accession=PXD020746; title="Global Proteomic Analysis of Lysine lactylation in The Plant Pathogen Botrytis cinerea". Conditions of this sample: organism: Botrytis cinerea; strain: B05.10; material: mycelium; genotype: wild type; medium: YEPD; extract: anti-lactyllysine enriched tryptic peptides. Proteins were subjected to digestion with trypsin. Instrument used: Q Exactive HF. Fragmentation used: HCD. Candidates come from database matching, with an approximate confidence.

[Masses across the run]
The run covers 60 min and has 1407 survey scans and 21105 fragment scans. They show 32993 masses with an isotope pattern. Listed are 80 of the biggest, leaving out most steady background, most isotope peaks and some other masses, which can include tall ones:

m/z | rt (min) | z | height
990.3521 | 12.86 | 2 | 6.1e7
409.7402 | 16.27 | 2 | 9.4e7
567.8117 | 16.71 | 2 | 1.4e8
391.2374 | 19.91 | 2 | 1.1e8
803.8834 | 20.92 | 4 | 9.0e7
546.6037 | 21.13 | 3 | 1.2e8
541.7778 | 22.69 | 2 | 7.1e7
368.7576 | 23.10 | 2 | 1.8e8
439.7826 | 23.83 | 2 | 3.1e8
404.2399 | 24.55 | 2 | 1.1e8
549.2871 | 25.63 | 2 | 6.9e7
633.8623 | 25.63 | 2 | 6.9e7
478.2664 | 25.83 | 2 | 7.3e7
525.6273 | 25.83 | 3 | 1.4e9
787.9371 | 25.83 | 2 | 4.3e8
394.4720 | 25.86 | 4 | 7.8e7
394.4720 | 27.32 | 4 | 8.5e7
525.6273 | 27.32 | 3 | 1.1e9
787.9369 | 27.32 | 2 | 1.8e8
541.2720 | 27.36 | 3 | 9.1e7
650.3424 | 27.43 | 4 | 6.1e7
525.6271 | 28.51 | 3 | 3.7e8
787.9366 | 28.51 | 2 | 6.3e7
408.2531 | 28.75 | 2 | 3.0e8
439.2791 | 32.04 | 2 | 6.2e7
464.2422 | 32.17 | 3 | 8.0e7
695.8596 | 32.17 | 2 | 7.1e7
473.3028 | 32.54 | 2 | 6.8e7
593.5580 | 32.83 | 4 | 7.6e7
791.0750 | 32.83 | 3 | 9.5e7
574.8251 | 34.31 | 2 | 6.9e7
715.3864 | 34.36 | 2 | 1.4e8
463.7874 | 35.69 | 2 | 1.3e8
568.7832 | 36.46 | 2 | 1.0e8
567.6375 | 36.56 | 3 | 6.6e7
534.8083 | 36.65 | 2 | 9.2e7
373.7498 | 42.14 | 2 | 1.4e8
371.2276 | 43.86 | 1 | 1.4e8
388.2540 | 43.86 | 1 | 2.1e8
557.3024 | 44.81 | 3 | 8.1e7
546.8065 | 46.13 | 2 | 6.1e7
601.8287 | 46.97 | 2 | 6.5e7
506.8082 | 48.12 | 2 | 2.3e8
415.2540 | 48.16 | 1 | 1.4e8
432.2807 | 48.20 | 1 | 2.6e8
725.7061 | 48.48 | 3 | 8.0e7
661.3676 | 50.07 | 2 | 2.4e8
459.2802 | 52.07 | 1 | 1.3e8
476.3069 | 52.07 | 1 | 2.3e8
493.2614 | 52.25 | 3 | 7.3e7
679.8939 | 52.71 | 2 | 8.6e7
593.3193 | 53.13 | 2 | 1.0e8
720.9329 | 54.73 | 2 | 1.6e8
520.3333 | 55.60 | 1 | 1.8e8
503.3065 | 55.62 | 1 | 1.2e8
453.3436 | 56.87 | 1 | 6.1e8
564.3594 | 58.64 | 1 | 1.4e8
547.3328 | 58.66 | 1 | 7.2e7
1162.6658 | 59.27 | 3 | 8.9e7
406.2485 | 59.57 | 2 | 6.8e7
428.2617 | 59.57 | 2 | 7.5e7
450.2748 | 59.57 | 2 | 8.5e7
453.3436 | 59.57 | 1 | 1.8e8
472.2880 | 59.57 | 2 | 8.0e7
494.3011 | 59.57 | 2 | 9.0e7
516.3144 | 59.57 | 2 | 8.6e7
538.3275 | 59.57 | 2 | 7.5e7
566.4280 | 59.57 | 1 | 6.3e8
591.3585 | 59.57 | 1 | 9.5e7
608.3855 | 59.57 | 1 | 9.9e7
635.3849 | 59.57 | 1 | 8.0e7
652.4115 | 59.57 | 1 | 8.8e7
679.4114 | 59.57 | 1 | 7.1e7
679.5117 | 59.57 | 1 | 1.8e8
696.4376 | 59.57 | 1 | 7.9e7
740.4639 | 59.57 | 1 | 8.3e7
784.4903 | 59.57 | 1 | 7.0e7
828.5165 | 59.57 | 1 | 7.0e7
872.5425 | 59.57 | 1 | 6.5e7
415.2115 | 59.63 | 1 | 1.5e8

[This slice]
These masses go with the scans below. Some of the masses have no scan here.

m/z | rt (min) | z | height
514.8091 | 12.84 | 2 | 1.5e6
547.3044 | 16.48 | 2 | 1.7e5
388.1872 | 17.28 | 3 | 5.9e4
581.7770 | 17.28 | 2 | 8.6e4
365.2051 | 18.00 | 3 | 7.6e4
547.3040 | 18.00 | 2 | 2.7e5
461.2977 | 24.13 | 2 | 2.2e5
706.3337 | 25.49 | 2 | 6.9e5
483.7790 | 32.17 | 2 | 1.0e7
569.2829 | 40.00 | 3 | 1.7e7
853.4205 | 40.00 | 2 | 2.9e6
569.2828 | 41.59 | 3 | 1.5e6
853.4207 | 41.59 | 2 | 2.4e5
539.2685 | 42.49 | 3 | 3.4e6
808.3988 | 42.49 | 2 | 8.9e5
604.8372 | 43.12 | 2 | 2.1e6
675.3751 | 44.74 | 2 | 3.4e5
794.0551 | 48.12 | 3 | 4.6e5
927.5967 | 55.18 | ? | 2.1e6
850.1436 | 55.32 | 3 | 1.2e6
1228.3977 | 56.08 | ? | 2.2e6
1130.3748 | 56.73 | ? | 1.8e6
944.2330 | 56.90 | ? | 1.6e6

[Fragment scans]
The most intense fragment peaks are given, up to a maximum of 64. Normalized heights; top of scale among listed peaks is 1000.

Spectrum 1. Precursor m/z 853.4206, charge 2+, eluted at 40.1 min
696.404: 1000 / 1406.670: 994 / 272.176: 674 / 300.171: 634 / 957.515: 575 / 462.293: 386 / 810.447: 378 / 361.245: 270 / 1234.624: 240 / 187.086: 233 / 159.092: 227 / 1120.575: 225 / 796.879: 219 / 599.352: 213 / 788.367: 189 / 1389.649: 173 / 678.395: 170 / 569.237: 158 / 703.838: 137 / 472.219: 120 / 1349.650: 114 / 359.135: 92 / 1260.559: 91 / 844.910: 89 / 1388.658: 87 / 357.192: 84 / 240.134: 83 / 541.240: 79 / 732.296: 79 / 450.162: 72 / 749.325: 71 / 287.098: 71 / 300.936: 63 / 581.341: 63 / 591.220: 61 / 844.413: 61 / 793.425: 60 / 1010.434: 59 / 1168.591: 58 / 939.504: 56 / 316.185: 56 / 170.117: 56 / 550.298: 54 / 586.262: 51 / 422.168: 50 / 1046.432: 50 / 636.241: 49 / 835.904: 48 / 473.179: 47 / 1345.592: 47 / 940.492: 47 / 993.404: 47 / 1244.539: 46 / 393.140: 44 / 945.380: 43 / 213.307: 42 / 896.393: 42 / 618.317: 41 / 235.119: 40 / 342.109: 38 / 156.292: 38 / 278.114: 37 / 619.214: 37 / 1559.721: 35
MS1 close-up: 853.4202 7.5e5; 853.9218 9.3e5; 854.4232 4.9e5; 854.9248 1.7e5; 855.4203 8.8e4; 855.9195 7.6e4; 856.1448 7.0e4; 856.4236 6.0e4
Peptide: LWGDNYFNPHTK(+86.04)K
Probability correct: 0.90
Ion assignments:
696.404: 1000 y(5) / 1406.670: 994 y(11) / 272.176: 674 a(2) / 300.171: 634 b(2) / 957.515: 575 y(7) / 462.293: 386 y(3) / 810.447: 378 y(6) / 361.245: 270 y(2) / 1234.624: 240 y(9) / 187.086: 233 ? / 159.092: 227 immonium W / 1120.575: 225 y(8) / 796.879: 219 y(12)^2 / 599.352: 213 y(4) / 788.367: 189 y(12)-NH3^2 / 1389.649: 173 y(11)-NH3 / 678.395: 170 y(5)-H2O / 569.237: 158 b(5)-NH3 / 703.838: 137 y(11)^2 / 472.219: 120 b(4) / 1349.650: 114 y(10) / 359.135: 92 WGD internal / 1260.559: 91 ? / 844.910: 89 precursor-NH3^2 / 1388.658: 87 y(11)-H2O / 357.192: 84 b(3) / 240.134: 83 ? / 541.240: 79 ? / 732.296: 79 b(6)-NH3 / 450.162: 72 GDNY internal / 749.325: 71 b(6) / 287.098: 71 GDN internal / 300.936: 63 ? / 581.341: 63 y(4)-H2O / 591.220: 61 ? / 844.413: 61 precursor-H2O^2 / 793.425: 60 y(6)-NH3 / 1010.434: 59 b(8) / 1168.591: 58 ? / 939.504: 56 y(7)-H2O / 316.185: 56 TK(+86.04) internal / 170.117: 56 ? / 550.298: 54 PHTK(+86.04) internal / 586.262: 51 b(5) / 422.168: 50 ? / 1046.432: 50 ? / 636.241: 49 ? / 835.904: 48 ? / 473.179: 47 WGDN internal / 1345.592: 47 b(11) / 940.492: 47 y(7)-NH3 / 993.404: 47 b(8)-NH3 / 1244.539: 46 b(10) / 393.140: 44 DNY internal / 945.380: 43 ? / 213.307: 42 ? / 896.393: 42 b(7) / 618.317: 41 ? / 235.119: 40 PH internal / 342.109: 38 ? / 156.292: 38 ? / 278.114: 37 NY internal / 619.214: 37 ? / 1559.721: 35 b(12)

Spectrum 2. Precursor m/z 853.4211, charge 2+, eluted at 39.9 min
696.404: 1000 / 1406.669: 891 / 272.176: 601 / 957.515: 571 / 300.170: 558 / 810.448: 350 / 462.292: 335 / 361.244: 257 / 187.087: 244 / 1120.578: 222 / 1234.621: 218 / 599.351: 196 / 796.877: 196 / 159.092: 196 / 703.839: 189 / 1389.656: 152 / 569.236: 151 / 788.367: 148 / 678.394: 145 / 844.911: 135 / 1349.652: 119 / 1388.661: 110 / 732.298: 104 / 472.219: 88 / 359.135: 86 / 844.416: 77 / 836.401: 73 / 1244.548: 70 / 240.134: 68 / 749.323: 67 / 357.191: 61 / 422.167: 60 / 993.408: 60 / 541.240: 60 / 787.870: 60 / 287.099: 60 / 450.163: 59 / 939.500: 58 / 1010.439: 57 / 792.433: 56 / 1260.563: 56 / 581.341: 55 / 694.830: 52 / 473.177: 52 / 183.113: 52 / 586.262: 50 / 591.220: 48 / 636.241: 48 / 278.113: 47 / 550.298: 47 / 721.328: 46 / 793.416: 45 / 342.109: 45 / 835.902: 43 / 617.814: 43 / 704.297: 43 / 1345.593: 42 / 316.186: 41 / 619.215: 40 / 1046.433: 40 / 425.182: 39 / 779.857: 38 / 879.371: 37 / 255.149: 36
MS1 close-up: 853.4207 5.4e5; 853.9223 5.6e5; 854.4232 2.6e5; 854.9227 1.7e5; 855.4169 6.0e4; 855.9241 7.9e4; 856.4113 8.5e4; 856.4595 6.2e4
The same precursor as scan 1 and at about the same time. Shared peaks include that scan's y(6), y(7), y(8), y(9), y(10), y(11), y(11)^2 and y(12)^2.
Peptide: LWGDNYFNPHTK(+86.04)K
Probability correct: 0.90
Ion assignments:
696.404: 1000 y(5) / 1406.669: 891 y(11) / 272.176: 601 a(2) / 957.515: 571 y(7) / 300.170: 558 b(2) / 810.448: 350 y(6) / 462.292: 335 y(3) / 361.244: 257 y(2) / 187.087: 244 ? / 1120.578: 222 y(8) / 1234.621: 218 y(9) / 599.351: 196 y(4) / 796.877: 196 y(12)^2 / 159.092: 196 immonium W / 703.839: 189 y(11)^2 / 1389.656: 152 y(11)-H2O 13C / 569.236: 151 b(5)-NH3 / 788.367: 148 y(12)-NH3^2 / 678.394: 145 y(5)-H2O / 844.911: 135 precursor-NH3^2 / 1349.652: 119 y(10) / 1388.661: 110 y(11)-H2O / 732.298: 104 b(6)-NH3 / 472.219: 88 b(4) / 359.135: 86 WGD internal / 844.416: 77 precursor-H2O^2 / 836.401: 73 ? / 1244.548: 70 b(10) / 240.134: 68 ? / 749.323: 67 b(6) / 357.191: 61 b(3) / 422.167: 60 ? / 993.408: 60 b(8)-NH3 / 541.240: 60 ? / 787.870: 60 y(12)-H2O^2 / 287.099: 60 GDN internal / 450.163: 59 GDNY internal / 939.500: 58 y(7)-H2O / 1010.439: 57 b(8) / 792.433: 56 y(6)-H2O / 1260.563: 56 ? / 581.341: 55 y(4)-H2O / 694.830: 52 y(11)-H2O^2 / 473.177: 52 WGDN internal / 183.113: 52 ? / 586.262: 50 b(5) / 591.220: 48 ? / 636.241: 48 ? / 278.113: 47 NY internal / 550.298: 47 PHTK(+86.04) internal / 721.328: 46 a(6) / 793.416: 45 y(6)-NH3 / 342.109: 45 ? / 835.902: 43 ? / 617.814: 43 y(9)^2 / 704.297: 43 ? / 1345.593: 42 b(11) / 316.186: 41 TK(+86.04) internal / 619.215: 40 ? / 1046.433: 40 ? / 425.182: 39 NYF internal / 779.857: 38 ? / 879.371: 37 b(7)-NH3 / 255.149: 36 ?

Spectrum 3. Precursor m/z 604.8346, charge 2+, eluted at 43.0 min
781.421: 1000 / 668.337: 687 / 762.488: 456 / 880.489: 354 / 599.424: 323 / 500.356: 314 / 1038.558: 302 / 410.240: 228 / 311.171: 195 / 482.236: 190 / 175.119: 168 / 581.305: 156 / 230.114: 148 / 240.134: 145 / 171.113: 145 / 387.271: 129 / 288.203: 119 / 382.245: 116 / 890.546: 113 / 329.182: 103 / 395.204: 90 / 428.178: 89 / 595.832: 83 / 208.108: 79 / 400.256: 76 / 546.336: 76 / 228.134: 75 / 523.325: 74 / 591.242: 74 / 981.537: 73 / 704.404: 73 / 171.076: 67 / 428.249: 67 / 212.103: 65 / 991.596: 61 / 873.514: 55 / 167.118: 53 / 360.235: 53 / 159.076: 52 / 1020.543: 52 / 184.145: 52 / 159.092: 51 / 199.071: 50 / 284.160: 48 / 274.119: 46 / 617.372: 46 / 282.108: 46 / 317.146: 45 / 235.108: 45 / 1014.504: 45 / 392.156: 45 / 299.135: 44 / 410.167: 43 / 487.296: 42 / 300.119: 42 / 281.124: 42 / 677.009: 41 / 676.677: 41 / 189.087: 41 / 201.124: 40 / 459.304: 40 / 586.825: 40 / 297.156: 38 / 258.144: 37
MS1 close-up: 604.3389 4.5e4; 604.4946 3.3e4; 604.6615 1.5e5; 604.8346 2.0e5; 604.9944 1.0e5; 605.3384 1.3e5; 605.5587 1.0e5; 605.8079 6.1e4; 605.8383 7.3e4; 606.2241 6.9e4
Peptide: GLGTVLSVSGYR
Probability correct: 0.99
Ion assignments:
781.421: 1000 y(7) / 668.337: 687 y(6) / 762.488: 456 ? / 880.489: 354 y(8) / 599.424: 323 ? / 500.356: 314 ? / 1038.558: 302 y(10) / 410.240: 228 b(5)-H2O / 311.171: 195 b(4)-H2O / 482.236: 190 y(4) / 175.119: 168 y(1) / 581.305: 156 y(5) / 230.114: 148 ? / 240.134: 145 GTV-H2O internal / 171.113: 145 b(2) / 387.271: 129 ? / 288.203: 119 ? / 382.245: 116 ? / 890.546: 113 ? / 329.182: 103 b(4) / 395.204: 90 y(3) / 428.178: 89 ? / 595.832: 83 precursor-H2O^2 / 208.108: 79 ? / 400.256: 76 a(5) / 546.336: 76 ? / 228.134: 75 b(3) / 523.325: 74 b(6)-H2O / 591.242: 74 ? / 981.537: 73 y(9) / 704.404: 73 ? / 171.076: 67 ? / 428.249: 67 b(5) / 212.103: 65 ? / 991.596: 61 ? / 873.514: 55 ? / 167.118: 53 ? / 360.235: 53 ? / 159.076: 52 GT internal / 1020.543: 52 y(10)-H2O / 184.145: 52 ? / 159.092: 51 ? / 199.071: 50 ? / 284.160: 48 ? / 274.119: 46 ? / 617.372: 46 ? / 282.108: 46 ? / 317.146: 45 ? / 235.108: 45 ? / 1014.504: 45 ? / 392.156: 45 ? / 299.135: 44 ? / 410.167: 43 ? / 487.296: 42 ? / 300.119: 42 ? / 281.124: 42 ? / 677.009: 41 ? / 676.677: 41 ? / 189.087: 41 ? / 201.124: 40 TV internal / 459.304: 40 ? / 586.825: 40 ? / 297.156: 38 ? / 258.144: 37 GTV internal

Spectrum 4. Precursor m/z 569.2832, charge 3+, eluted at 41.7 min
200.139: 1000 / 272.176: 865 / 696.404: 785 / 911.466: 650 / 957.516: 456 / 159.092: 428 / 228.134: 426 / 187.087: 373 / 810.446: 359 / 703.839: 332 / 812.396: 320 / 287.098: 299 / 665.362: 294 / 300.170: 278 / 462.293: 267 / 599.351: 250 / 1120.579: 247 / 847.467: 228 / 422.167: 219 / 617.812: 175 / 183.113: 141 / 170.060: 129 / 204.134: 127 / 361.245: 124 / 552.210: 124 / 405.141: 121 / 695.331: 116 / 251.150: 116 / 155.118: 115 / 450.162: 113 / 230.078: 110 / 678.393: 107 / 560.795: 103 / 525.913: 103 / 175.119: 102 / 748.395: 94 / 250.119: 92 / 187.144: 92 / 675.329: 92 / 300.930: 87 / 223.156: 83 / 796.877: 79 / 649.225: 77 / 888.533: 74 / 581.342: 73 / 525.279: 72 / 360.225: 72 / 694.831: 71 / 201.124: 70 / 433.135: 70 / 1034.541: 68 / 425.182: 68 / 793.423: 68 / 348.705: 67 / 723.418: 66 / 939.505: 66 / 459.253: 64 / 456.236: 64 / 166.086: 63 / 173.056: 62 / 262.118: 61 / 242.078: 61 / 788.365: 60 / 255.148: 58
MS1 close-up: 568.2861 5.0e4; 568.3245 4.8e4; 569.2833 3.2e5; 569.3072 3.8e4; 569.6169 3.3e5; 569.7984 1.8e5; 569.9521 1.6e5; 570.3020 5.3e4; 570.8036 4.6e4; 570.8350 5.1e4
Same neutral mass as scan 2, in a different charge state, but 2 min later. The peaks in common include scan 2's y(4), y(5), y(6), y(7), y(8), y(9)^2, y(11)^2 and y(12)^2.
Peptide: LWGDNYFNPHTK(+86.04)K
Probability correct: 0.90
Ion assignments:
200.139: 1000 ? / 272.176: 865 a(2) / 696.404: 785 y(5) / 911.466: 650 ? / 957.516: 456 y(7) / 159.092: 428 immonium W / 228.134: 426 ? / 187.087: 373 ? / 810.446: 359 y(6) / 703.839: 332 y(11)^2 / 812.396: 320 ? / 287.098: 299 GDN internal / 665.362: 294 ? / 300.170: 278 b(2) / 462.293: 267 y(3) / 599.351: 250 y(4) / 1120.579: 247 y(8) / 847.467: 228 ? / 422.167: 219 ? / 617.812: 175 y(9)^2 / 183.113: 141 ? / 170.060: 129 ? / 204.134: 127 ? / 361.245: 124 y(2) / 552.210: 124 ? / 405.141: 121 ? / 695.331: 116 y(11)-NH3^2 / 251.150: 116 ? / 155.118: 115 ? / 450.162: 113 GDNY internal / 230.078: 110 DN internal / 678.393: 107 y(5)-H2O / 560.795: 103 y(8)^2 / 525.913: 103 ? / 175.119: 102 ? / 748.395: 94 ? / 250.119: 92 ? / 187.144: 92 ? / 675.329: 92 y(10)^2 / 300.930: 87 ? / 223.156: 83 ? / 796.877: 79 y(12)^2 / 649.225: 77 ? / 888.533: 74 ? / 581.342: 73 y(4)-H2O / 525.279: 72 ? / 360.225: 72 ? / 694.831: 71 y(11)-H2O^2 / 201.124: 70 ? / 433.135: 70 ? / 1034.541: 68 ? / 425.182: 68 NYF internal / 793.423: 68 y(6)-NH3 / 348.705: 67 y(5)^2 / 723.418: 66 ? / 939.505: 66 y(7)-H2O / 459.253: 64 ? / 456.236: 64 ? / 166.086: 63 ? / 173.056: 62 GD internal / 262.118: 61 FN internal / 242.078: 61 ? / 788.365: 60 y(12)-NH3^2 / 255.148: 58 ?

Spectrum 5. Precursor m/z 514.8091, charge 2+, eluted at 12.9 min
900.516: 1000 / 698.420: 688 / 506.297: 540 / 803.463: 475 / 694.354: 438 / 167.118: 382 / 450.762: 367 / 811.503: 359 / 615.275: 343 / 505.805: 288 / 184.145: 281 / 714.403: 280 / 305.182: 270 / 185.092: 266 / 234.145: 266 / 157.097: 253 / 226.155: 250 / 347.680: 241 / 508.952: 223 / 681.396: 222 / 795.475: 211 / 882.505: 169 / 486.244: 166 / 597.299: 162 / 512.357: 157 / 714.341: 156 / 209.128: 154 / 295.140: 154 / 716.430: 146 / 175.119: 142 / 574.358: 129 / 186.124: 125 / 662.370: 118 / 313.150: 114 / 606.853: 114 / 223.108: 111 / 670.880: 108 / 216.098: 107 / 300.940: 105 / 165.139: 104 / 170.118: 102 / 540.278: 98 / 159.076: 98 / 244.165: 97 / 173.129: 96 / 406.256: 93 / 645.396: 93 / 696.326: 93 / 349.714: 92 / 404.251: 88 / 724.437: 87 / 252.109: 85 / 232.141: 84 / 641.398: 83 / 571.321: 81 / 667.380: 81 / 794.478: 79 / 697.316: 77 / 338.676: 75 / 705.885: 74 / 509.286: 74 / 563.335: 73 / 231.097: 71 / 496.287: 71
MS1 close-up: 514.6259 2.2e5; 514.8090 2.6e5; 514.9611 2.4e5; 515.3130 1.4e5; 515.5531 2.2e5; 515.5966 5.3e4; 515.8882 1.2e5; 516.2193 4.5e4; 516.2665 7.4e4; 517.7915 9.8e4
Peptide: KPSAAGLVASK
Probability correct: 0.99
Ion assignments:
900.516: 1000 y(10) / 698.420: 688 y(8)-H2O / 506.297: 540 precursor-NH3^2 / 803.463: 475 y(9) / 694.354: 438 ? / 167.118: 382 ? / 450.762: 367 y(10)^2 / 811.503: 359 ? / 615.275: 343 ? / 505.805: 288 precursor-H2O^2 / 184.145: 281 ? / 714.403: 280 ? / 305.182: 270 y(3) / 185.092: 266 PS internal / 234.145: 266 y(2) / 157.097: 253 PS-CO internal / 226.155: 250 b(2) / 347.680: 241 ? / 508.952: 223 ? / 681.396: 222 ? / 795.475: 211 b(9) / 882.505: 169 b(10) / 486.244: 166 ? / 597.299: 162 ? / 512.357: 157 ? / 714.341: 156 ? / 209.128: 154 b(2)-NH3 / 295.140: 154 ? / 716.430: 146 y(8) / 175.119: 142 ? / 574.358: 129 y(6) / 186.124: 125 ? / 662.370: 118 ? / 313.150: 114 ? / 606.853: 114 ? / 223.108: 111 ? / 670.880: 108 ? / 216.098: 107 ? / 300.940: 105 ? / 165.139: 104 ? / 170.118: 102 ? / 540.278: 98 ? / 159.076: 98 SA internal / 244.165: 97 ? / 173.129: 96 ? / 406.256: 93 ? / 645.396: 93 y(7) / 696.326: 93 ? / 349.714: 92 y(8)-H2O^2 / 404.251: 88 y(4) / 724.437: 87 b(8) / 252.109: 85 ? / 232.141: 84 ? / 641.398: 83 ? / 571.321: 81 ? / 667.380: 81 ? / 794.478: 79 ? / 697.316: 77 ? / 338.676: 75 ? / 705.885: 74 ? / 509.286: 74 ? / 563.335: 73 ? / 231.097: 71 ? / 496.287: 71 ?

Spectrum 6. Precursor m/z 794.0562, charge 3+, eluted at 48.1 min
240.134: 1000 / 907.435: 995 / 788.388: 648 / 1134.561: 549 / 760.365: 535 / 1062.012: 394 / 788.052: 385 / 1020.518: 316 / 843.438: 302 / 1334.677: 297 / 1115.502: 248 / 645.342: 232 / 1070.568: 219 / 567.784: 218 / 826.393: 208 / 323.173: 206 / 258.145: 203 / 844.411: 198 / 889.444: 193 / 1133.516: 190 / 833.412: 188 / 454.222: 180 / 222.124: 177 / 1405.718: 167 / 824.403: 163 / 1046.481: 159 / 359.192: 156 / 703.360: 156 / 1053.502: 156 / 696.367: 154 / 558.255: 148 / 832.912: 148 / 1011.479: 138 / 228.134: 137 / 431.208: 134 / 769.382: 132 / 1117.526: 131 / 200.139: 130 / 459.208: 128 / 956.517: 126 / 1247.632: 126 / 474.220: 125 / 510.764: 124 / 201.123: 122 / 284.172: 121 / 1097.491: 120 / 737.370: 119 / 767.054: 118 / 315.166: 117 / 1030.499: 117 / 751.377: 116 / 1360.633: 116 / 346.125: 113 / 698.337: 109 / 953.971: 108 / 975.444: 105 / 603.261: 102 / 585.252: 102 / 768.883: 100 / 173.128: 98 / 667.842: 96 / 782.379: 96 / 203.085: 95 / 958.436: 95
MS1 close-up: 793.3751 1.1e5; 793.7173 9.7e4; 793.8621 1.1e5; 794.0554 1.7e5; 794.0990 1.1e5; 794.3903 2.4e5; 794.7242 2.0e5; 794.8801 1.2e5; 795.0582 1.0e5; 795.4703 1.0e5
Peptide: EKTDELQMASLNLFDK(+86.04)M(+15.99)HK
Probability correct: 0.90
Ion assignments:
240.134: 1000 b(2)-H2O / 907.435: 995 y(6) / 788.388: 648 precursor-NH3^3 / 1134.561: 549 y(8) / 760.365: 535 y(5) / 1062.012: 394 y(17)^2 / 788.052: 385 precursor-H2O^3 / 1020.518: 316 y(7) / 843.438: 302 y(6)-CH4SO / 1334.677: 297 y(10) / 1115.502: 248 b(10)-H2O / 645.342: 232 y(4) / 1070.568: 219 y(8)-CH4SO / 567.784: 218 y(8)^2 / 826.393: 208 b(7)-H2O / 323.173: 206 y(4)^2 / 258.145: 203 b(2) / 844.411: 198 b(7) / 889.444: 193 y(14)^2 / 1133.516: 190 b(10) / 833.412: 188 y(13)^2 13C / 454.222: 180 y(6)^2 / 222.124: 177 ? / 1405.718: 167 y(11) / 824.403: 163 y(13)-NH3^2 / 1046.481: 159 b(9) / 359.192: 156 b(3) / 703.360: 156 y(11)^2 / 1053.502: 156 y(17)-NH3^2 / 696.367: 154 y(5)-CH4SO / 558.255: 148 b(10)-H2O^2 / 832.912: 148 y(13)^2 / 1011.479: 138 y(16)^2 / 228.134: 137 LN internal / 431.208: 134 y(3) / 769.382: 132 y(12)^2 13C / 1117.526: 131 b(18)^2 / 200.139: 130 LN-CO internal / 459.208: 128 TDEL internal / 956.517: 126 y(7)-CH4SO / 1247.632: 126 ? / 474.220: 125 b(4) / 510.764: 124 y(7)^2 / 201.123: 122 SL internal / 284.172: 121 y(2) / 1097.491: 120 ? / 737.370: 119 b(13)^2 / 767.054: 118 ? / 315.166: 117 SLN internal / 1030.499: 117 ? / 751.377: 116 ? / 1360.633: 116 b(12) / 346.125: 113 TDE internal / 698.337: 109 b(6)-H2O / 953.971: 108 y(15)^2 / 975.444: 105 b(8) / 603.261: 102 b(5) / 585.252: 102 b(5)-H2O / 768.883: 100 y(12)^2 / 173.128: 98 SL-CO internal / 667.842: 96 y(10)^2 / 782.379: 96 ? / 203.085: 95 MA internal / 958.436: 95 ?

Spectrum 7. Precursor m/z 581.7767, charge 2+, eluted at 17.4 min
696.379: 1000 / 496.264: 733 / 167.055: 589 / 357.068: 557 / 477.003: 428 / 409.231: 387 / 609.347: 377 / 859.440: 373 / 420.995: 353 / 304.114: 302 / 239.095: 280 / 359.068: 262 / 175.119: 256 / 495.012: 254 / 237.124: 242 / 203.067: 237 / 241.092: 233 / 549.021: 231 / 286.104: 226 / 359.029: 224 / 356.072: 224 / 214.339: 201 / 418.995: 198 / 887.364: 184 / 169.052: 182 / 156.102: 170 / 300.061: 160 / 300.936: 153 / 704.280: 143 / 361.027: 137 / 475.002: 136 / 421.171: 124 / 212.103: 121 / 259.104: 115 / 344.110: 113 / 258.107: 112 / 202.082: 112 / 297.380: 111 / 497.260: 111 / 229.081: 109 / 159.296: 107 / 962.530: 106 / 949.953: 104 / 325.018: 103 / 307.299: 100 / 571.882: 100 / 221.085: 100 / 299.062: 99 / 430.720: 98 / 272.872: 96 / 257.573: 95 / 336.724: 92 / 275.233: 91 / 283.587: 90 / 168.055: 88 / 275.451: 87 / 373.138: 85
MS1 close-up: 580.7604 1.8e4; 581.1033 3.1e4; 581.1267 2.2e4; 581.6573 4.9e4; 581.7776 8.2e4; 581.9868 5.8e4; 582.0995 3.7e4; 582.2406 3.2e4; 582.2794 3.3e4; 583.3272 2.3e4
Peptide: SDTYSISPHR
Probability correct: 0.95
Ion assignments:
696.379: 1000 y(6) / 496.264: 733 y(4) / 167.055: 589 ? / 357.068: 557 ? / 477.003: 428 ? / 409.231: 387 y(3) / 609.347: 377 y(5) / 859.440: 373 y(7) / 420.995: 353 ? / 304.114: 302 b(3) / 239.095: 280 ? / 359.068: 262 ? / 175.119: 256 y(1) / 495.012: 254 ? / 237.124: 242 ? / 203.067: 237 b(2) / 241.092: 233 ? / 549.021: 231 ? / 286.104: 226 b(3)-H2O / 359.029: 224 ? / 356.072: 224 ? / 214.339: 201 ? / 418.995: 198 ? / 887.364: 184 ? / 169.052: 182 ? / 156.102: 170 ? / 300.061: 160 ? / 300.936: 153 ? / 704.280: 143 ? / 361.027: 137 ? / 475.002: 136 ? / 421.171: 124 ? / 212.103: 121 ? / 259.104: 115 ? / 344.110: 113 ? / 258.107: 112 ? / 202.082: 112 ? / 297.380: 111 ? / 497.260: 111 ? / 229.081: 109 ? / 159.296: 107 ? / 962.530: 106 ? / 949.953: 104 ? / 325.018: 103 ? / 307.299: 100 ? / 571.882: 100 ? / 221.085: 100 ? / 299.062: 99 ? / 430.720: 98 ? / 272.872: 96 ? / 257.573: 95 ? / 336.724: 92 ? / 275.233: 91 ? / 283.587: 90 ? / 168.055: 88 ? / 275.451: 87 ? / 373.138: 85 ?

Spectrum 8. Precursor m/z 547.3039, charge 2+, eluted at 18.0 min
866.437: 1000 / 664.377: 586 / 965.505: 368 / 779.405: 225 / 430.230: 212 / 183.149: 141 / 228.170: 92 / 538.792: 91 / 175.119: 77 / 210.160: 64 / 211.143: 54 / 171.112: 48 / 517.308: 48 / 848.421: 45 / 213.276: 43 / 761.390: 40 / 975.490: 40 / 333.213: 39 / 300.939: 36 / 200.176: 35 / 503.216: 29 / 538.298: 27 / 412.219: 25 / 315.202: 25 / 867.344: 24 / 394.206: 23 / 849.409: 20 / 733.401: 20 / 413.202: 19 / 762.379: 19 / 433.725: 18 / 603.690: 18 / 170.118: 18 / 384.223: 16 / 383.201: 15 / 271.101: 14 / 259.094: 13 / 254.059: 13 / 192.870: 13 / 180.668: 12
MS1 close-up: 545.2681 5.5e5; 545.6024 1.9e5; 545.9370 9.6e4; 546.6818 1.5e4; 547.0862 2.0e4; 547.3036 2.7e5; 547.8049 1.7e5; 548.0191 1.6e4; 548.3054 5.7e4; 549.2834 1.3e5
Peptide: KVSDFQK(+86.04)R
Probability correct: 0.90
Ion assignments:
866.437: 1000 y(6) / 664.377: 586 y(4) / 965.505: 368 y(7) / 779.405: 225 y(5) / 430.230: 212 b(4) / 183.149: 141 ? / 228.170: 92 b(2) / 538.792: 91 precursor-NH3^2 / 175.119: 77 y(1) / 210.160: 64 b(2)-H2O / 211.143: 54 b(2)-NH3 / 171.112: 48 ? / 517.308: 48 y(3) / 848.421: 45 y(6)-H2O / 213.276: 43 ? / 761.390: 40 y(5)-H2O / 975.490: 40 ? / 333.213: 39 ? / 300.939: 36 ? / 200.176: 35 a(2) / 503.216: 29 ? / 538.298: 27 precursor-H2O^2 / 412.219: 25 b(4)-H2O / 315.202: 25 b(3) / 867.344: 24 ? / 394.206: 23 ? / 849.409: 20 y(6)-NH3 / 733.401: 20 ? / 413.202: 19 b(4)-NH3 / 762.379: 19 y(5)-NH3 / 433.725: 18 y(6)^2 / 603.690: 18 ? / 170.118: 18 ? / 384.223: 16 ? / 383.201: 15 ? / 271.101: 14 ? / 259.094: 13 ? / 254.059: 13 ? / 192.870: 13 ? / 180.668: 12 ?

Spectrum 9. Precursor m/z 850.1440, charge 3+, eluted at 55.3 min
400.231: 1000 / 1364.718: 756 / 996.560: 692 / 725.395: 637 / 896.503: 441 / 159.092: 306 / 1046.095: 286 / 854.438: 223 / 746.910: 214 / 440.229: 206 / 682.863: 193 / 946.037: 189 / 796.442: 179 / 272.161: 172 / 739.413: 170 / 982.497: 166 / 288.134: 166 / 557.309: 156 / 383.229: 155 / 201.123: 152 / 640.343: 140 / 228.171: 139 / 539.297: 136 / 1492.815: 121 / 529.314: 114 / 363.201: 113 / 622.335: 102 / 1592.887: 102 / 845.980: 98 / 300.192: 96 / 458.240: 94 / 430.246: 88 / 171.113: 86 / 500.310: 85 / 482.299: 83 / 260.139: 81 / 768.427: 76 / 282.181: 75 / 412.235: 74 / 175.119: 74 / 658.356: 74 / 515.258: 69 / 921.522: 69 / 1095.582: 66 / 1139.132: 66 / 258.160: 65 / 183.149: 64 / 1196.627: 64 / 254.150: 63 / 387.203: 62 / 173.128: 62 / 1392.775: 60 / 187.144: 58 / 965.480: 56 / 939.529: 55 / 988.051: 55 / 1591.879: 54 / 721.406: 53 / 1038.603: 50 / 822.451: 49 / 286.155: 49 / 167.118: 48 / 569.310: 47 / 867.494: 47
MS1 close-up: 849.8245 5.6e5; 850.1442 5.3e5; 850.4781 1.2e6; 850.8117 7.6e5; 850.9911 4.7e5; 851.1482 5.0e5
Peptide: GLTWVTVTVVKPATLQEPIDPQR
Probability correct: 0.99
Ion assignments:
400.231: 1000 y(3) / 1364.718: 756 y(12) / 996.560: 692 y(18)^2 / 725.395: 637 y(6) / 896.503: 441 y(16)^2 / 159.092: 306 immonium W / 1046.095: 286 y(19)^2 / 854.438: 223 y(7) / 746.910: 214 y(13)^2 / 440.229: 206 b(4)-H2O / 682.863: 193 y(12)^2 / 946.037: 189 y(17)^2 / 796.442: 179 y(14)^2 / 272.161: 172 b(3) / 739.413: 170 b(7)-H2O / 982.497: 166 y(8) / 288.134: 166 TW internal / 557.309: 156 b(5) / 383.229: 155 PATL internal / 201.123: 152 VT internal / 640.343: 140 b(6)-H2O / 228.171: 139 VK internal / 539.297: 136 b(5)-H2O / 1492.815: 121 y(13) / 529.314: 114 a(5) / 363.201: 113 y(6)^2 / 622.335: 102 ? / 1592.887: 102 y(14) 13C / 845.980: 98 y(15)^2 / 300.192: 96 VTV internal / 458.240: 94 b(4) / 430.246: 88 a(4) / 171.113: 86 b(2) / 500.310: 85 ? / 482.299: 83 ? / 260.139: 81 TW-CO internal / 768.427: 76 ? / 282.181: 75 VTV-H2O internal / 412.235: 74 ? / 175.119: 74 y(1) / 658.356: 74 b(6) / 515.258: 69 y(4) / 921.522: 69 ? / 1095.582: 66 y(9) / 1139.132: 66 y(20)^2 / 258.160: 65 ? / 183.149: 64 ? / 1196.627: 64 y(10) / 254.150: 63 b(3)-H2O / 387.203: 62 TWV internal / 173.128: 62 VT-CO internal / 1392.775: 60 ? / 187.144: 58 ? / 965.480: 56 ? / 939.529: 55 b(9)-H2O / 988.051: 55 y(18)-NH3^2 / 1591.879: 54 y(14) / 721.406: 53 ? / 1038.603: 50 b(10)-H2O / 822.451: 49 ? / 286.155: 49 y(2)-NH3 / 167.118: 48 ? / 569.310: 47 ? / 867.494: 47 ?

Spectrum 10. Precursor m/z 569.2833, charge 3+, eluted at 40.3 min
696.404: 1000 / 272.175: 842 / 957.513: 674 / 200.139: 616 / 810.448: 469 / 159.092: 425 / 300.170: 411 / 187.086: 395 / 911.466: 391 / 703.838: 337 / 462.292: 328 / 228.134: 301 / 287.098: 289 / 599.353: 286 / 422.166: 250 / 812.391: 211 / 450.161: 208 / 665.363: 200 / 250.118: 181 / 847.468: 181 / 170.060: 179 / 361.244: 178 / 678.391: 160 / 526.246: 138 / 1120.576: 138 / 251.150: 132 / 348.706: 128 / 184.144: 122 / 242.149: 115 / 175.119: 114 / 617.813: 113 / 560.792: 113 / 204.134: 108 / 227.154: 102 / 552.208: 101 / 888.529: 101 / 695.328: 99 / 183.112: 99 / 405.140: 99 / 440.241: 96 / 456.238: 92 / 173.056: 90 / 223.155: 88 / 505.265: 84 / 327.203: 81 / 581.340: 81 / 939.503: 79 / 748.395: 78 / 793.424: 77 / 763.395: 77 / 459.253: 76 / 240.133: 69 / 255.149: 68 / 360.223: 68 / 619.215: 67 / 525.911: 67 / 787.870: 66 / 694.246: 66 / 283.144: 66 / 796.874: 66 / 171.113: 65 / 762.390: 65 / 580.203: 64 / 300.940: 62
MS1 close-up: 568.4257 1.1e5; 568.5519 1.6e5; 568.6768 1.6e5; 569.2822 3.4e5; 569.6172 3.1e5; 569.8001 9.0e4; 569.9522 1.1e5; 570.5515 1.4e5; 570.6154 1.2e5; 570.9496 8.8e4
The same precursor as scan 4. The peaks in common include that scan's y(5)^2, y(6), y(7), y(8), y(8)^2, y(9)^2, y(11)^2 and y(12)^2.
Peptide: LWGDNYFNPHTK(+86.04)K
Probability correct: 0.90
Ion assignments:
696.404: 1000 y(5) / 272.175: 842 a(2) / 957.513: 674 y(7) / 200.139: 616 ? / 810.448: 469 y(6) / 159.092: 425 immonium W / 300.170: 411 b(2) / 187.086: 395 ? / 911.466: 391 ? / 703.838: 337 y(11)^2 / 462.292: 328 y(3) / 228.134: 301 ? / 287.098: 289 GDN internal / 599.353: 286 y(4) / 422.166: 250 ? / 812.391: 211 ? / 450.161: 208 GDNY internal / 665.363: 200 ? / 250.118: 181 ? / 847.468: 181 ? / 170.060: 179 ? / 361.244: 178 y(2) / 678.391: 160 y(5)-H2O / 526.246: 138 ? / 1120.576: 138 y(8) / 251.150: 132 ? / 348.706: 128 y(5)^2 / 184.144: 122 ? / 242.149: 115 ? / 175.119: 114 ? / 617.813: 113 y(9)^2 / 560.792: 113 y(8)^2 / 204.134: 108 ? / 227.154: 102 ? / 552.208: 101 ? / 888.529: 101 ? / 695.328: 99 y(11)-NH3^2 / 183.112: 99 ? / 405.140: 99 ? / 440.241: 96 ? / 456.238: 92 ? / 173.056: 90 GD internal / 223.155: 88 ? / 505.265: 84 ? / 327.203: 81 ? / 581.340: 81 y(4)-H2O / 939.503: 79 y(7)-H2O / 748.395: 78 ? / 793.424: 77 y(6)-NH3 / 763.395: 77 ? / 459.253: 76 ? / 240.133: 69 ? / 255.149: 68 ? / 360.223: 68 ? / 619.215: 67 ? / 525.911: 67 ? / 787.870: 66 y(12)-H2O^2 / 694.246: 66 ? / 283.144: 66 ? / 796.874: 66 y(12)^2 / 171.113: 65 ? / 762.390: 65 ? / 580.203: 64 ? / 300.940: 62 ?

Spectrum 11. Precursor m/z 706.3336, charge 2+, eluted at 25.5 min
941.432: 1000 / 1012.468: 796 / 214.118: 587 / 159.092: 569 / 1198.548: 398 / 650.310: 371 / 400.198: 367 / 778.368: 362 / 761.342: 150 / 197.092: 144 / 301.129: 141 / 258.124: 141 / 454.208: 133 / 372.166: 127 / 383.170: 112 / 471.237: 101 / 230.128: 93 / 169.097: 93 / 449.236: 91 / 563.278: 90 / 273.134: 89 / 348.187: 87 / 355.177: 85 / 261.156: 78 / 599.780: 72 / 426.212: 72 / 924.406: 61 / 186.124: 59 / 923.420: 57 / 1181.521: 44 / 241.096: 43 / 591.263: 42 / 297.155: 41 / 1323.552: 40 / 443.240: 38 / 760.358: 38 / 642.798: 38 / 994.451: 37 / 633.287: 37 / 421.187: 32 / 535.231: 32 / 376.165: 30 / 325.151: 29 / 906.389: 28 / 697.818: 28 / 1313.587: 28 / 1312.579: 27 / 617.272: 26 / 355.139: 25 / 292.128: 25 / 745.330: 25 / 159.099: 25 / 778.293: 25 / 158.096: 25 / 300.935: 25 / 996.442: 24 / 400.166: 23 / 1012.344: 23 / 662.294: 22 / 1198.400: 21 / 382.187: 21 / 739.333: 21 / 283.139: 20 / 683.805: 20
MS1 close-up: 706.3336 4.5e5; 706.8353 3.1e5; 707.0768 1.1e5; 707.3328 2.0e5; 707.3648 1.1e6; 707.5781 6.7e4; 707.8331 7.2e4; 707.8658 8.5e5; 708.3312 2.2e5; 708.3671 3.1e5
Peptide: VNWAYQSNTSNK
Probability correct: 0.99
Ion assignments:
941.432: 1000 y(8) / 1012.468: 796 y(9) / 214.118: 587 b(2) / 159.092: 569 immonium W / 1198.548: 398 y(10) / 650.310: 371 y(6) / 400.198: 367 b(3) / 778.368: 362 y(7) / 761.342: 150 y(7)-NH3 / 197.092: 144 b(2)-NH3 / 301.129: 141 NW internal / 258.124: 141 WA internal / 454.208: 133 b(4)-NH3 / 372.166: 127 NWA internal / 383.170: 112 b(3)-NH3 / 471.237: 101 b(4) / 230.128: 93 WA-CO internal / 169.097: 93 ? / 449.236: 91 y(4) / 563.278: 90 y(5) / 273.134: 89 NW-CO internal / 348.187: 87 y(3) / 355.177: 85 ? / 261.156: 78 y(2) / 599.780: 72 y(10)^2 / 426.212: 72 ? / 924.406: 61 y(8)-NH3 / 186.124: 59 a(2) / 923.420: 57 y(8)-H2O / 1181.521: 44 y(10)-NH3 / 241.096: 43 ? / 591.263: 42 y(10)-NH3^2 / 297.155: 41 ? / 1323.552: 40 ? / 443.240: 38 a(4) / 760.358: 38 y(7)-H2O / 642.798: 38 ? / 994.451: 37 y(9)-H2O / 633.287: 37 y(6)-NH3 / 421.187: 32 WAY internal / 535.231: 32 NWAY internal / 376.165: 30 ? / 325.151: 29 ? / 906.389: 28 ? / 697.818: 28 precursor-NH3^2 / 1313.587: 28 ? / 1312.579: 27 ? / 617.272: 26 b(5)-NH3 / 355.139: 25 ? / 292.128: 25 YQ internal / 745.330: 25 b(6)-NH3 / 159.099: 25 ? / 778.293: 25 ? / 158.096: 25 ? / 300.935: 25 ? / 996.442: 24 ? / 400.166: 23 ? / 1012.344: 23 ? / 662.294: 22 ? / 1198.400: 21 ? / 382.187: 21 b(3)-H2O / 739.333: 21 ? / 283.139: 20 ? / 683.805: 20 ?

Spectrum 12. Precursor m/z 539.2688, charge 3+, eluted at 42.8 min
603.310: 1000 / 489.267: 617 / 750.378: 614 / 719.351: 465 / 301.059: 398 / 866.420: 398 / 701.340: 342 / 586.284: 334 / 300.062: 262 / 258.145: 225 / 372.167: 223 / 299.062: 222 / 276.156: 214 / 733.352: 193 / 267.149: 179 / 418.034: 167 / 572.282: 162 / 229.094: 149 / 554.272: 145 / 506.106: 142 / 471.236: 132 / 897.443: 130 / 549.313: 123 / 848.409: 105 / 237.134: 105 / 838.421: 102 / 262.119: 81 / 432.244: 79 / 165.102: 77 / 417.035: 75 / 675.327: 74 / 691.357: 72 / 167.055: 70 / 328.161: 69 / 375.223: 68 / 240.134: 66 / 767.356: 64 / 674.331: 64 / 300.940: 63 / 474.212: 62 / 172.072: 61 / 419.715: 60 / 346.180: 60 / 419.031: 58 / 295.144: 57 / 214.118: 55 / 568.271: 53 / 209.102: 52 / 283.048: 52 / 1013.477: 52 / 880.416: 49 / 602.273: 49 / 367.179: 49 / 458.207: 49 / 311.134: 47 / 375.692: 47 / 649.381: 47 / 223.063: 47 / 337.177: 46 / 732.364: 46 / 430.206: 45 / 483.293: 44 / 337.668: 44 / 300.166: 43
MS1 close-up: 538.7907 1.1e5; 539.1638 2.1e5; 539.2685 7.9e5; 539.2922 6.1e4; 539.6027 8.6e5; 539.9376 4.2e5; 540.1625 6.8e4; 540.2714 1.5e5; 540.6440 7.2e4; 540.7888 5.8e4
Peptide: YAHVTFFFNGGVEK
Probability correct: 0.99
Ion assignments:
603.310: 1000 y(6) / 489.267: 617 y(5) / 750.378: 614 y(7) / 719.351: 465 b(6) / 301.059: 398 ? / 866.420: 398 b(7) / 701.340: 342 b(6)-H2O / 586.284: 334 y(6)-NH3 / 300.062: 262 ? / 258.145: 225 y(2)-H2O / 372.167: 223 b(3) / 299.062: 222 ? / 276.156: 214 y(2) / 733.352: 193 y(7)-NH3 / 267.149: 179 FF-CO internal / 418.034: 167 ? / 572.282: 162 b(5) / 229.094: 149 NGG internal / 554.272: 145 b(5)-H2O / 506.106: 142 ? / 471.236: 132 b(4) / 897.443: 130 y(8) / 549.313: 123 ? / 848.409: 105 b(7)-H2O / 237.134: 105 HV internal / 838.421: 102 a(7) / 262.119: 81 FN internal / 432.244: 79 y(4) / 165.102: 77 ? / 417.035: 75 ? / 675.327: 74 ? / 691.357: 72 a(6) / 167.055: 70 ? / 328.161: 69 NGGV internal / 375.223: 68 y(3) / 240.134: 66 ? / 767.356: 64 ? / 674.331: 64 ? / 300.940: 63 ? / 474.212: 62 ? / 172.072: 61 NG internal / 419.715: 60 ? / 346.180: 60 ? / 419.031: 58 ? / 295.144: 57 FF internal / 214.118: 55 GGV internal / 568.271: 53 ? / 209.102: 52 AH internal / 283.048: 52 ? / 1013.477: 52 b(8) / 880.416: 49 y(8)-NH3 / 602.273: 49 ? / 367.179: 49 y(7)-NH3^2 / 458.207: 49 ? / 311.134: 47 ? / 375.692: 47 y(7)^2 / 649.381: 47 ? / 223.063: 47 ? / 337.177: 46 ? / 732.364: 46 y(7)-H2O / 430.206: 45 ? / 483.293: 44 ? / 337.668: 44 ? / 300.166: 43 ?

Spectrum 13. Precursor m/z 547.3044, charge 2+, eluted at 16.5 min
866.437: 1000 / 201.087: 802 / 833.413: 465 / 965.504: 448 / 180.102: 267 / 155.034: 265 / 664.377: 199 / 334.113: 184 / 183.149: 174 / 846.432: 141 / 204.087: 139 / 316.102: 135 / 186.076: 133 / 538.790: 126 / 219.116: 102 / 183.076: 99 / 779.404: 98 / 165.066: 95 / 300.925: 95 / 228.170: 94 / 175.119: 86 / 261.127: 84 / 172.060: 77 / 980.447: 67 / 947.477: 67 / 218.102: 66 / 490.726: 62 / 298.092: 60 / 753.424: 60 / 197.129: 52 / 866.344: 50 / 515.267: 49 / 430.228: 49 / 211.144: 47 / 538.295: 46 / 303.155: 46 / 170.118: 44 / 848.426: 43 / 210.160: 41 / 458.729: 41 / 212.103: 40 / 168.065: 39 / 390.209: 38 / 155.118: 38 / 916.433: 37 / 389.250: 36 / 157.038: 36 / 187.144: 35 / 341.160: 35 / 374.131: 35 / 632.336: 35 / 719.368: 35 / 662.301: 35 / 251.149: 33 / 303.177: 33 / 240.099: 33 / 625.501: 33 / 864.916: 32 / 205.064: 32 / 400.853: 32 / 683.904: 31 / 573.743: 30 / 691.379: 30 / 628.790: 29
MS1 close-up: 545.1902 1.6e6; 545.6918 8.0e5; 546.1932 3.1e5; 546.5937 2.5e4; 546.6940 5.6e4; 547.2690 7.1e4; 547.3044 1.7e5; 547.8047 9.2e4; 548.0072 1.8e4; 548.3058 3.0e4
The same precursor as scan 8, but 2 min earlier. Shared peaks include scan 8's b(2), b(4), y(1), y(4), y(5), y(6) and y(7).
Peptide: KVSDFQK(+86.04)R
Probability correct: 0.90
Ion assignments:
866.437: 1000 y(6) / 201.087: 802 ? / 833.413: 465 ? / 965.504: 448 y(7) / 180.102: 267 ? / 155.034: 265 ? / 664.377: 199 y(4) / 334.113: 184 ? / 183.149: 174 ? / 846.432: 141 ? / 204.087: 139 ? / 316.102: 135 ? / 186.076: 133 ? / 538.790: 126 precursor-NH3^2 / 219.116: 102 ? / 183.076: 99 ? / 779.404: 98 y(5) / 165.066: 95 ? / 300.925: 95 ? / 228.170: 94 b(2) / 175.119: 86 y(1) / 261.127: 84 ? / 172.060: 77 ? / 980.447: 67 ? / 947.477: 67 ? / 218.102: 66 ? / 490.726: 62 ? / 298.092: 60 ? / 753.424: 60 ? / 197.129: 52 ? / 866.344: 50 ? / 515.267: 49 ? / 430.228: 49 b(4) / 211.144: 47 b(2)-NH3 / 538.295: 46 precursor-H2O^2 / 303.155: 46 ? / 170.118: 44 ? / 848.426: 43 y(6)-H2O / 210.160: 41 b(2)-H2O / 458.729: 41 ? / 212.103: 40 ? / 168.065: 39 ? / 390.209: 38 y(5)^2 / 155.118: 38 ? / 916.433: 37 ? / 389.250: 36 y(2) / 157.038: 36 ? / 187.144: 35 ? / 341.160: 35 ? / 374.131: 35 ? / 632.336: 35 ? / 719.368: 35 ? / 662.301: 35 ? / 251.149: 33 ? / 303.177: 33 ? / 240.099: 33 ? / 625.501: 33 ? / 864.916: 32 ? / 205.064: 32 ? / 400.853: 32 ? / 683.904: 31 ? / 573.743: 30 ? / 691.379: 30 ? / 628.790: 29 ?

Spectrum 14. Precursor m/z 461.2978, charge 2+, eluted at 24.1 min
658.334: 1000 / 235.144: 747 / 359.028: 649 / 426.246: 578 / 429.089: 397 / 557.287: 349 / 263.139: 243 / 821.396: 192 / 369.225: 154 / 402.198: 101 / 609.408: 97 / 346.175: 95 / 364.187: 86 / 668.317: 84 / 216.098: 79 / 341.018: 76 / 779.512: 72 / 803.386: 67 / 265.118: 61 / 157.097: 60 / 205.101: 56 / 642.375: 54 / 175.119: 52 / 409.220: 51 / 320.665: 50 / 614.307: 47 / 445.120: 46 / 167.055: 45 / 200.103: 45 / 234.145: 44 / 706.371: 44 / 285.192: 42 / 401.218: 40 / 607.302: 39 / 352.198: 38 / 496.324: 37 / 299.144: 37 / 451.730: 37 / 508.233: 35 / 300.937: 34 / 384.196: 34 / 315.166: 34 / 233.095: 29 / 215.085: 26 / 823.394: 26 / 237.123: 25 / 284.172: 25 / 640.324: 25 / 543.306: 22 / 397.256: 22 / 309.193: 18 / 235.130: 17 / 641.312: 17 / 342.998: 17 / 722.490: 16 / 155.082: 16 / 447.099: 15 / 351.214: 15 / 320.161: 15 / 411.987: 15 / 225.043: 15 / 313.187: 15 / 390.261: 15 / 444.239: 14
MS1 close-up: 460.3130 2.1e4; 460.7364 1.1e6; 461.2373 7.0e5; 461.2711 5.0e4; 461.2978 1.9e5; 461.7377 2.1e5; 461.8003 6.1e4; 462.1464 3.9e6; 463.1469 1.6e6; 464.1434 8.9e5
Peptide: AAGIIVLHK
Probability correct: 0.85
Ion assignments:
658.334: 1000 ? / 235.144: 747 ? / 359.028: 649 ? / 426.246: 578 ? / 429.089: 397 ? / 557.287: 349 ? / 263.139: 243 ? / 821.396: 192 ? / 369.225: 154 ? / 402.198: 101 ? / 609.408: 97 y(5) / 346.175: 95 ? / 364.187: 86 ? / 668.317: 84 ? / 216.098: 79 ? / 341.018: 76 ? / 779.512: 72 y(7) / 803.386: 67 ? / 265.118: 61 ? / 157.097: 60 ? / 205.101: 56 ? / 642.375: 54 ? / 175.119: 52 ? / 409.220: 51 ? / 320.665: 50 ? / 614.307: 47 ? / 445.120: 46 ? / 167.055: 45 ? / 200.103: 45 b(3) / 234.145: 44 ? / 706.371: 44 ? / 285.192: 42 a(4) / 401.218: 40 ? / 607.302: 39 ? / 352.198: 38 ? / 496.324: 37 y(4) / 299.144: 37 ? / 451.730: 37 ? / 508.233: 35 ? / 300.937: 34 ? / 384.196: 34 ? / 315.166: 34 ? / 233.095: 29 ? / 215.085: 26 ? / 823.394: 26 ? / 237.123: 25 ? / 284.172: 25 y(2) / 640.324: 25 ? / 543.306: 22 ? / 397.256: 22 y(3) / 309.193: 18 ? / 235.130: 17 ? / 641.312: 17 ? / 342.998: 17 ? / 722.490: 16 y(6) / 155.082: 16 ? / 447.099: 15 ? / 351.214: 15 ? / 320.161: 15 ? / 411.987: 15 ? / 225.043: 15 ? / 313.187: 15 b(4) / 390.261: 15 y(7)^2 / 444.239: 14 ?
Looks chimeric with: VYTMGPPR, 2+, precursor 460.74. Ions: y(1) 175.119, b(2) 263.139, b(3) 364.187, y(3) 369.225, y(4) 426.246, y(5) 557.287, y(6) 658.334, y(7) 821.396

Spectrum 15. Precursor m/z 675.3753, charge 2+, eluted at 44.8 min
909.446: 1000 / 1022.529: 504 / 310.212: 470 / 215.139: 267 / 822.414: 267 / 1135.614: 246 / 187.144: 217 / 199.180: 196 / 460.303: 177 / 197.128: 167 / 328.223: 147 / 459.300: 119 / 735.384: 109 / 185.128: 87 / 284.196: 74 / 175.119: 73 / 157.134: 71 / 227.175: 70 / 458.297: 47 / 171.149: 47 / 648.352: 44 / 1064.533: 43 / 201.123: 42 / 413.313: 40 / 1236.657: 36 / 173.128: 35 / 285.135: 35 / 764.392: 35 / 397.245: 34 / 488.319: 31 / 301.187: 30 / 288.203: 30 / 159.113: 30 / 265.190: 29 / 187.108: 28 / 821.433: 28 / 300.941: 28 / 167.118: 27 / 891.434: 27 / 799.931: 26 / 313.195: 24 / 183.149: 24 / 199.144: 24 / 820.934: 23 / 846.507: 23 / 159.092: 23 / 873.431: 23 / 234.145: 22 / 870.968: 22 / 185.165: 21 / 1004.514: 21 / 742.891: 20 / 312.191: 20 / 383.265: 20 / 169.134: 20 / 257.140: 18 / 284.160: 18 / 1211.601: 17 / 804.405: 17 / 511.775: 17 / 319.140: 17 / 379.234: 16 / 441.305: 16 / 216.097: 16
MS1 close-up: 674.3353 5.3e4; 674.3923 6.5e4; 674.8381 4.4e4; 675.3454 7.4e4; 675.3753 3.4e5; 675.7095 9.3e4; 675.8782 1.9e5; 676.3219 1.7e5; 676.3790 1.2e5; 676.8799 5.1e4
Peptide: ITIISSSC(+57.02)SLIR
Probability correct: 0.99
Ion assignments:
909.446: 1000 y(8) / 1022.529: 504 y(9) / 310.212: 470 b(3)-H2O / 215.139: 267 b(2) / 822.414: 267 y(7) / 1135.614: 246 y(10) / 187.144: 217 a(2) / 199.180: 196 II-CO internal / 460.303: 177 ? / 197.128: 167 b(2)-H2O / 328.223: 147 b(3) / 459.300: 119 ? / 735.384: 109 y(6) / 185.128: 87 ? / 284.196: 74 ? / 175.119: 73 y(1) / 157.134: 71 ? / 227.175: 70 II internal / 458.297: 47 ? / 171.149: 47 ? / 648.352: 44 y(5) / 1064.533: 43 ? / 201.123: 42 IS internal / 413.313: 40 a(4) / 1236.657: 36 y(11) / 173.128: 35 IS-CO internal / 285.135: 35 ? / 764.392: 35 ? / 397.245: 34 ? / 488.319: 31 y(4) / 301.187: 30 ? / 288.203: 30 y(2) / 159.113: 30 ? / 265.190: 29 ? / 187.108: 28 ? / 821.433: 28 ? / 300.941: 28 ? / 167.118: 27 ? / 891.434: 27 y(8)-H2O / 799.931: 26 ? / 313.195: 24 ? / 183.149: 24 ? / 199.144: 24 ? / 820.934: 23 ? / 846.507: 23 ? / 159.092: 23 ? / 873.431: 23 ? / 234.145: 22 ? / 870.968: 22 ? / 185.165: 21 ? / 1004.514: 21 y(9)-H2O / 742.891: 20 ? / 312.191: 20 ? / 383.265: 20 ? / 169.134: 20 ? / 257.140: 18 ? / 284.160: 18 ? / 1211.601: 17 ? / 804.405: 17 y(7)-H2O / 511.775: 17 ? / 319.140: 17 ? / 379.234: 16 ? / 441.305: 16 b(4) / 216.097: 16 ?

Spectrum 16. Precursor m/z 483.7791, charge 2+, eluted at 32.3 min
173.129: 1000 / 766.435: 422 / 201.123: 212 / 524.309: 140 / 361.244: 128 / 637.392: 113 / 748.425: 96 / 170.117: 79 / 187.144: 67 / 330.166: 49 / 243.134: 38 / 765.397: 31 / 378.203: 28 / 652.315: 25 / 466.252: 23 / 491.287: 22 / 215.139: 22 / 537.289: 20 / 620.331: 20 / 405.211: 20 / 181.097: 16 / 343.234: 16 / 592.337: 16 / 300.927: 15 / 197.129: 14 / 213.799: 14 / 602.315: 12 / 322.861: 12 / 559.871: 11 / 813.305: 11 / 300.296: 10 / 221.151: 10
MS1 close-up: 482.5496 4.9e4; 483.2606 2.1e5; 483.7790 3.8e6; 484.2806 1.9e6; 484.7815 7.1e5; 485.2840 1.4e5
Peptide: SIELYK(+86.04)K
Probability correct: 0.80
Not ruled out: SIELYKK(+86.04), probability 0.10
The fragments leave the site open.
Ion assignments, taking the likeliest candidate:
173.129: 1000 a(2) / 766.435: 422 y(5) / 201.123: 212 b(2) / 524.309: 140 y(3) / 361.244: 128 y(2) / 637.392: 113 y(4) / 748.425: 96 y(5)-H2O / 170.117: 79 ? / 187.144: 67 ? / 330.166: 49 b(3) / 243.134: 38 IE internal / 765.397: 31 ? / 378.203: 28 YK(+86.04) internal / 652.315: 25 ? / 466.252: 23 ? / 491.287: 22 LYK(+86.04) internal / 215.139: 22 IE-CO internal / 537.289: 20 ? / 620.331: 20 ELYK(+86.04) internal / 405.211: 20 ? / 181.097: 16 ? / 343.234: 16 y(2)-H2O / 592.337: 16 ? / 300.927: 15 ? / 197.129: 14 ? / 213.799: 14 ? / 602.315: 12 ? / 322.861: 12 ? / 559.871: 11 ? / 813.305: 11 ? / 300.296: 10 ? / 221.151: 10 ?

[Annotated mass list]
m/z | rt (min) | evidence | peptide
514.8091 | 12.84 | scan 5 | KPSAAGLVASK
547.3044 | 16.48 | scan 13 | KVSDFQK(+86.04)R
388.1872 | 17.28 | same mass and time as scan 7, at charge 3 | SDTYSISPHR
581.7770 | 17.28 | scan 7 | SDTYSISPHR
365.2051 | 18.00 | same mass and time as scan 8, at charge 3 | KVSDFQK(+86.04)R
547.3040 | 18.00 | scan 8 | KVSDFQK(+86.04)R
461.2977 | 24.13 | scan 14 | AAGIIVLHK
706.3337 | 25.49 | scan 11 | VNWAYQSNTSNK
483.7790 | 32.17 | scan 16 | SIELYK(+86.04)K (site uncertain)
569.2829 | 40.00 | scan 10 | LWGDNYFNPHTK(+86.04)K
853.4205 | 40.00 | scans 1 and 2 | LWGDNYFNPHTK(+86.04)K
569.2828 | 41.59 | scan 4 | LWGDNYFNPHTK(+86.04)K
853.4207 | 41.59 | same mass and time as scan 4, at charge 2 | LWGDNYFNPHTK(+86.04)K
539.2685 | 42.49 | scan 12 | YAHVTFFFNGGVEK
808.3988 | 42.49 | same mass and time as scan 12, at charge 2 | YAHVTFFFNGGVEK
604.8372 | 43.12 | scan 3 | GLGTVLSVSGYR
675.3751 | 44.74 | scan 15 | ITIISSSC(+57.02)SLIR
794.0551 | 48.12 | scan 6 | EKTDELQMASLNLFDK(+86.04)M(+15.99)HK
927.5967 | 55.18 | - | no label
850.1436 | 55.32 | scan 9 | GLTWVTVTVVKPATLQEPIDPQR
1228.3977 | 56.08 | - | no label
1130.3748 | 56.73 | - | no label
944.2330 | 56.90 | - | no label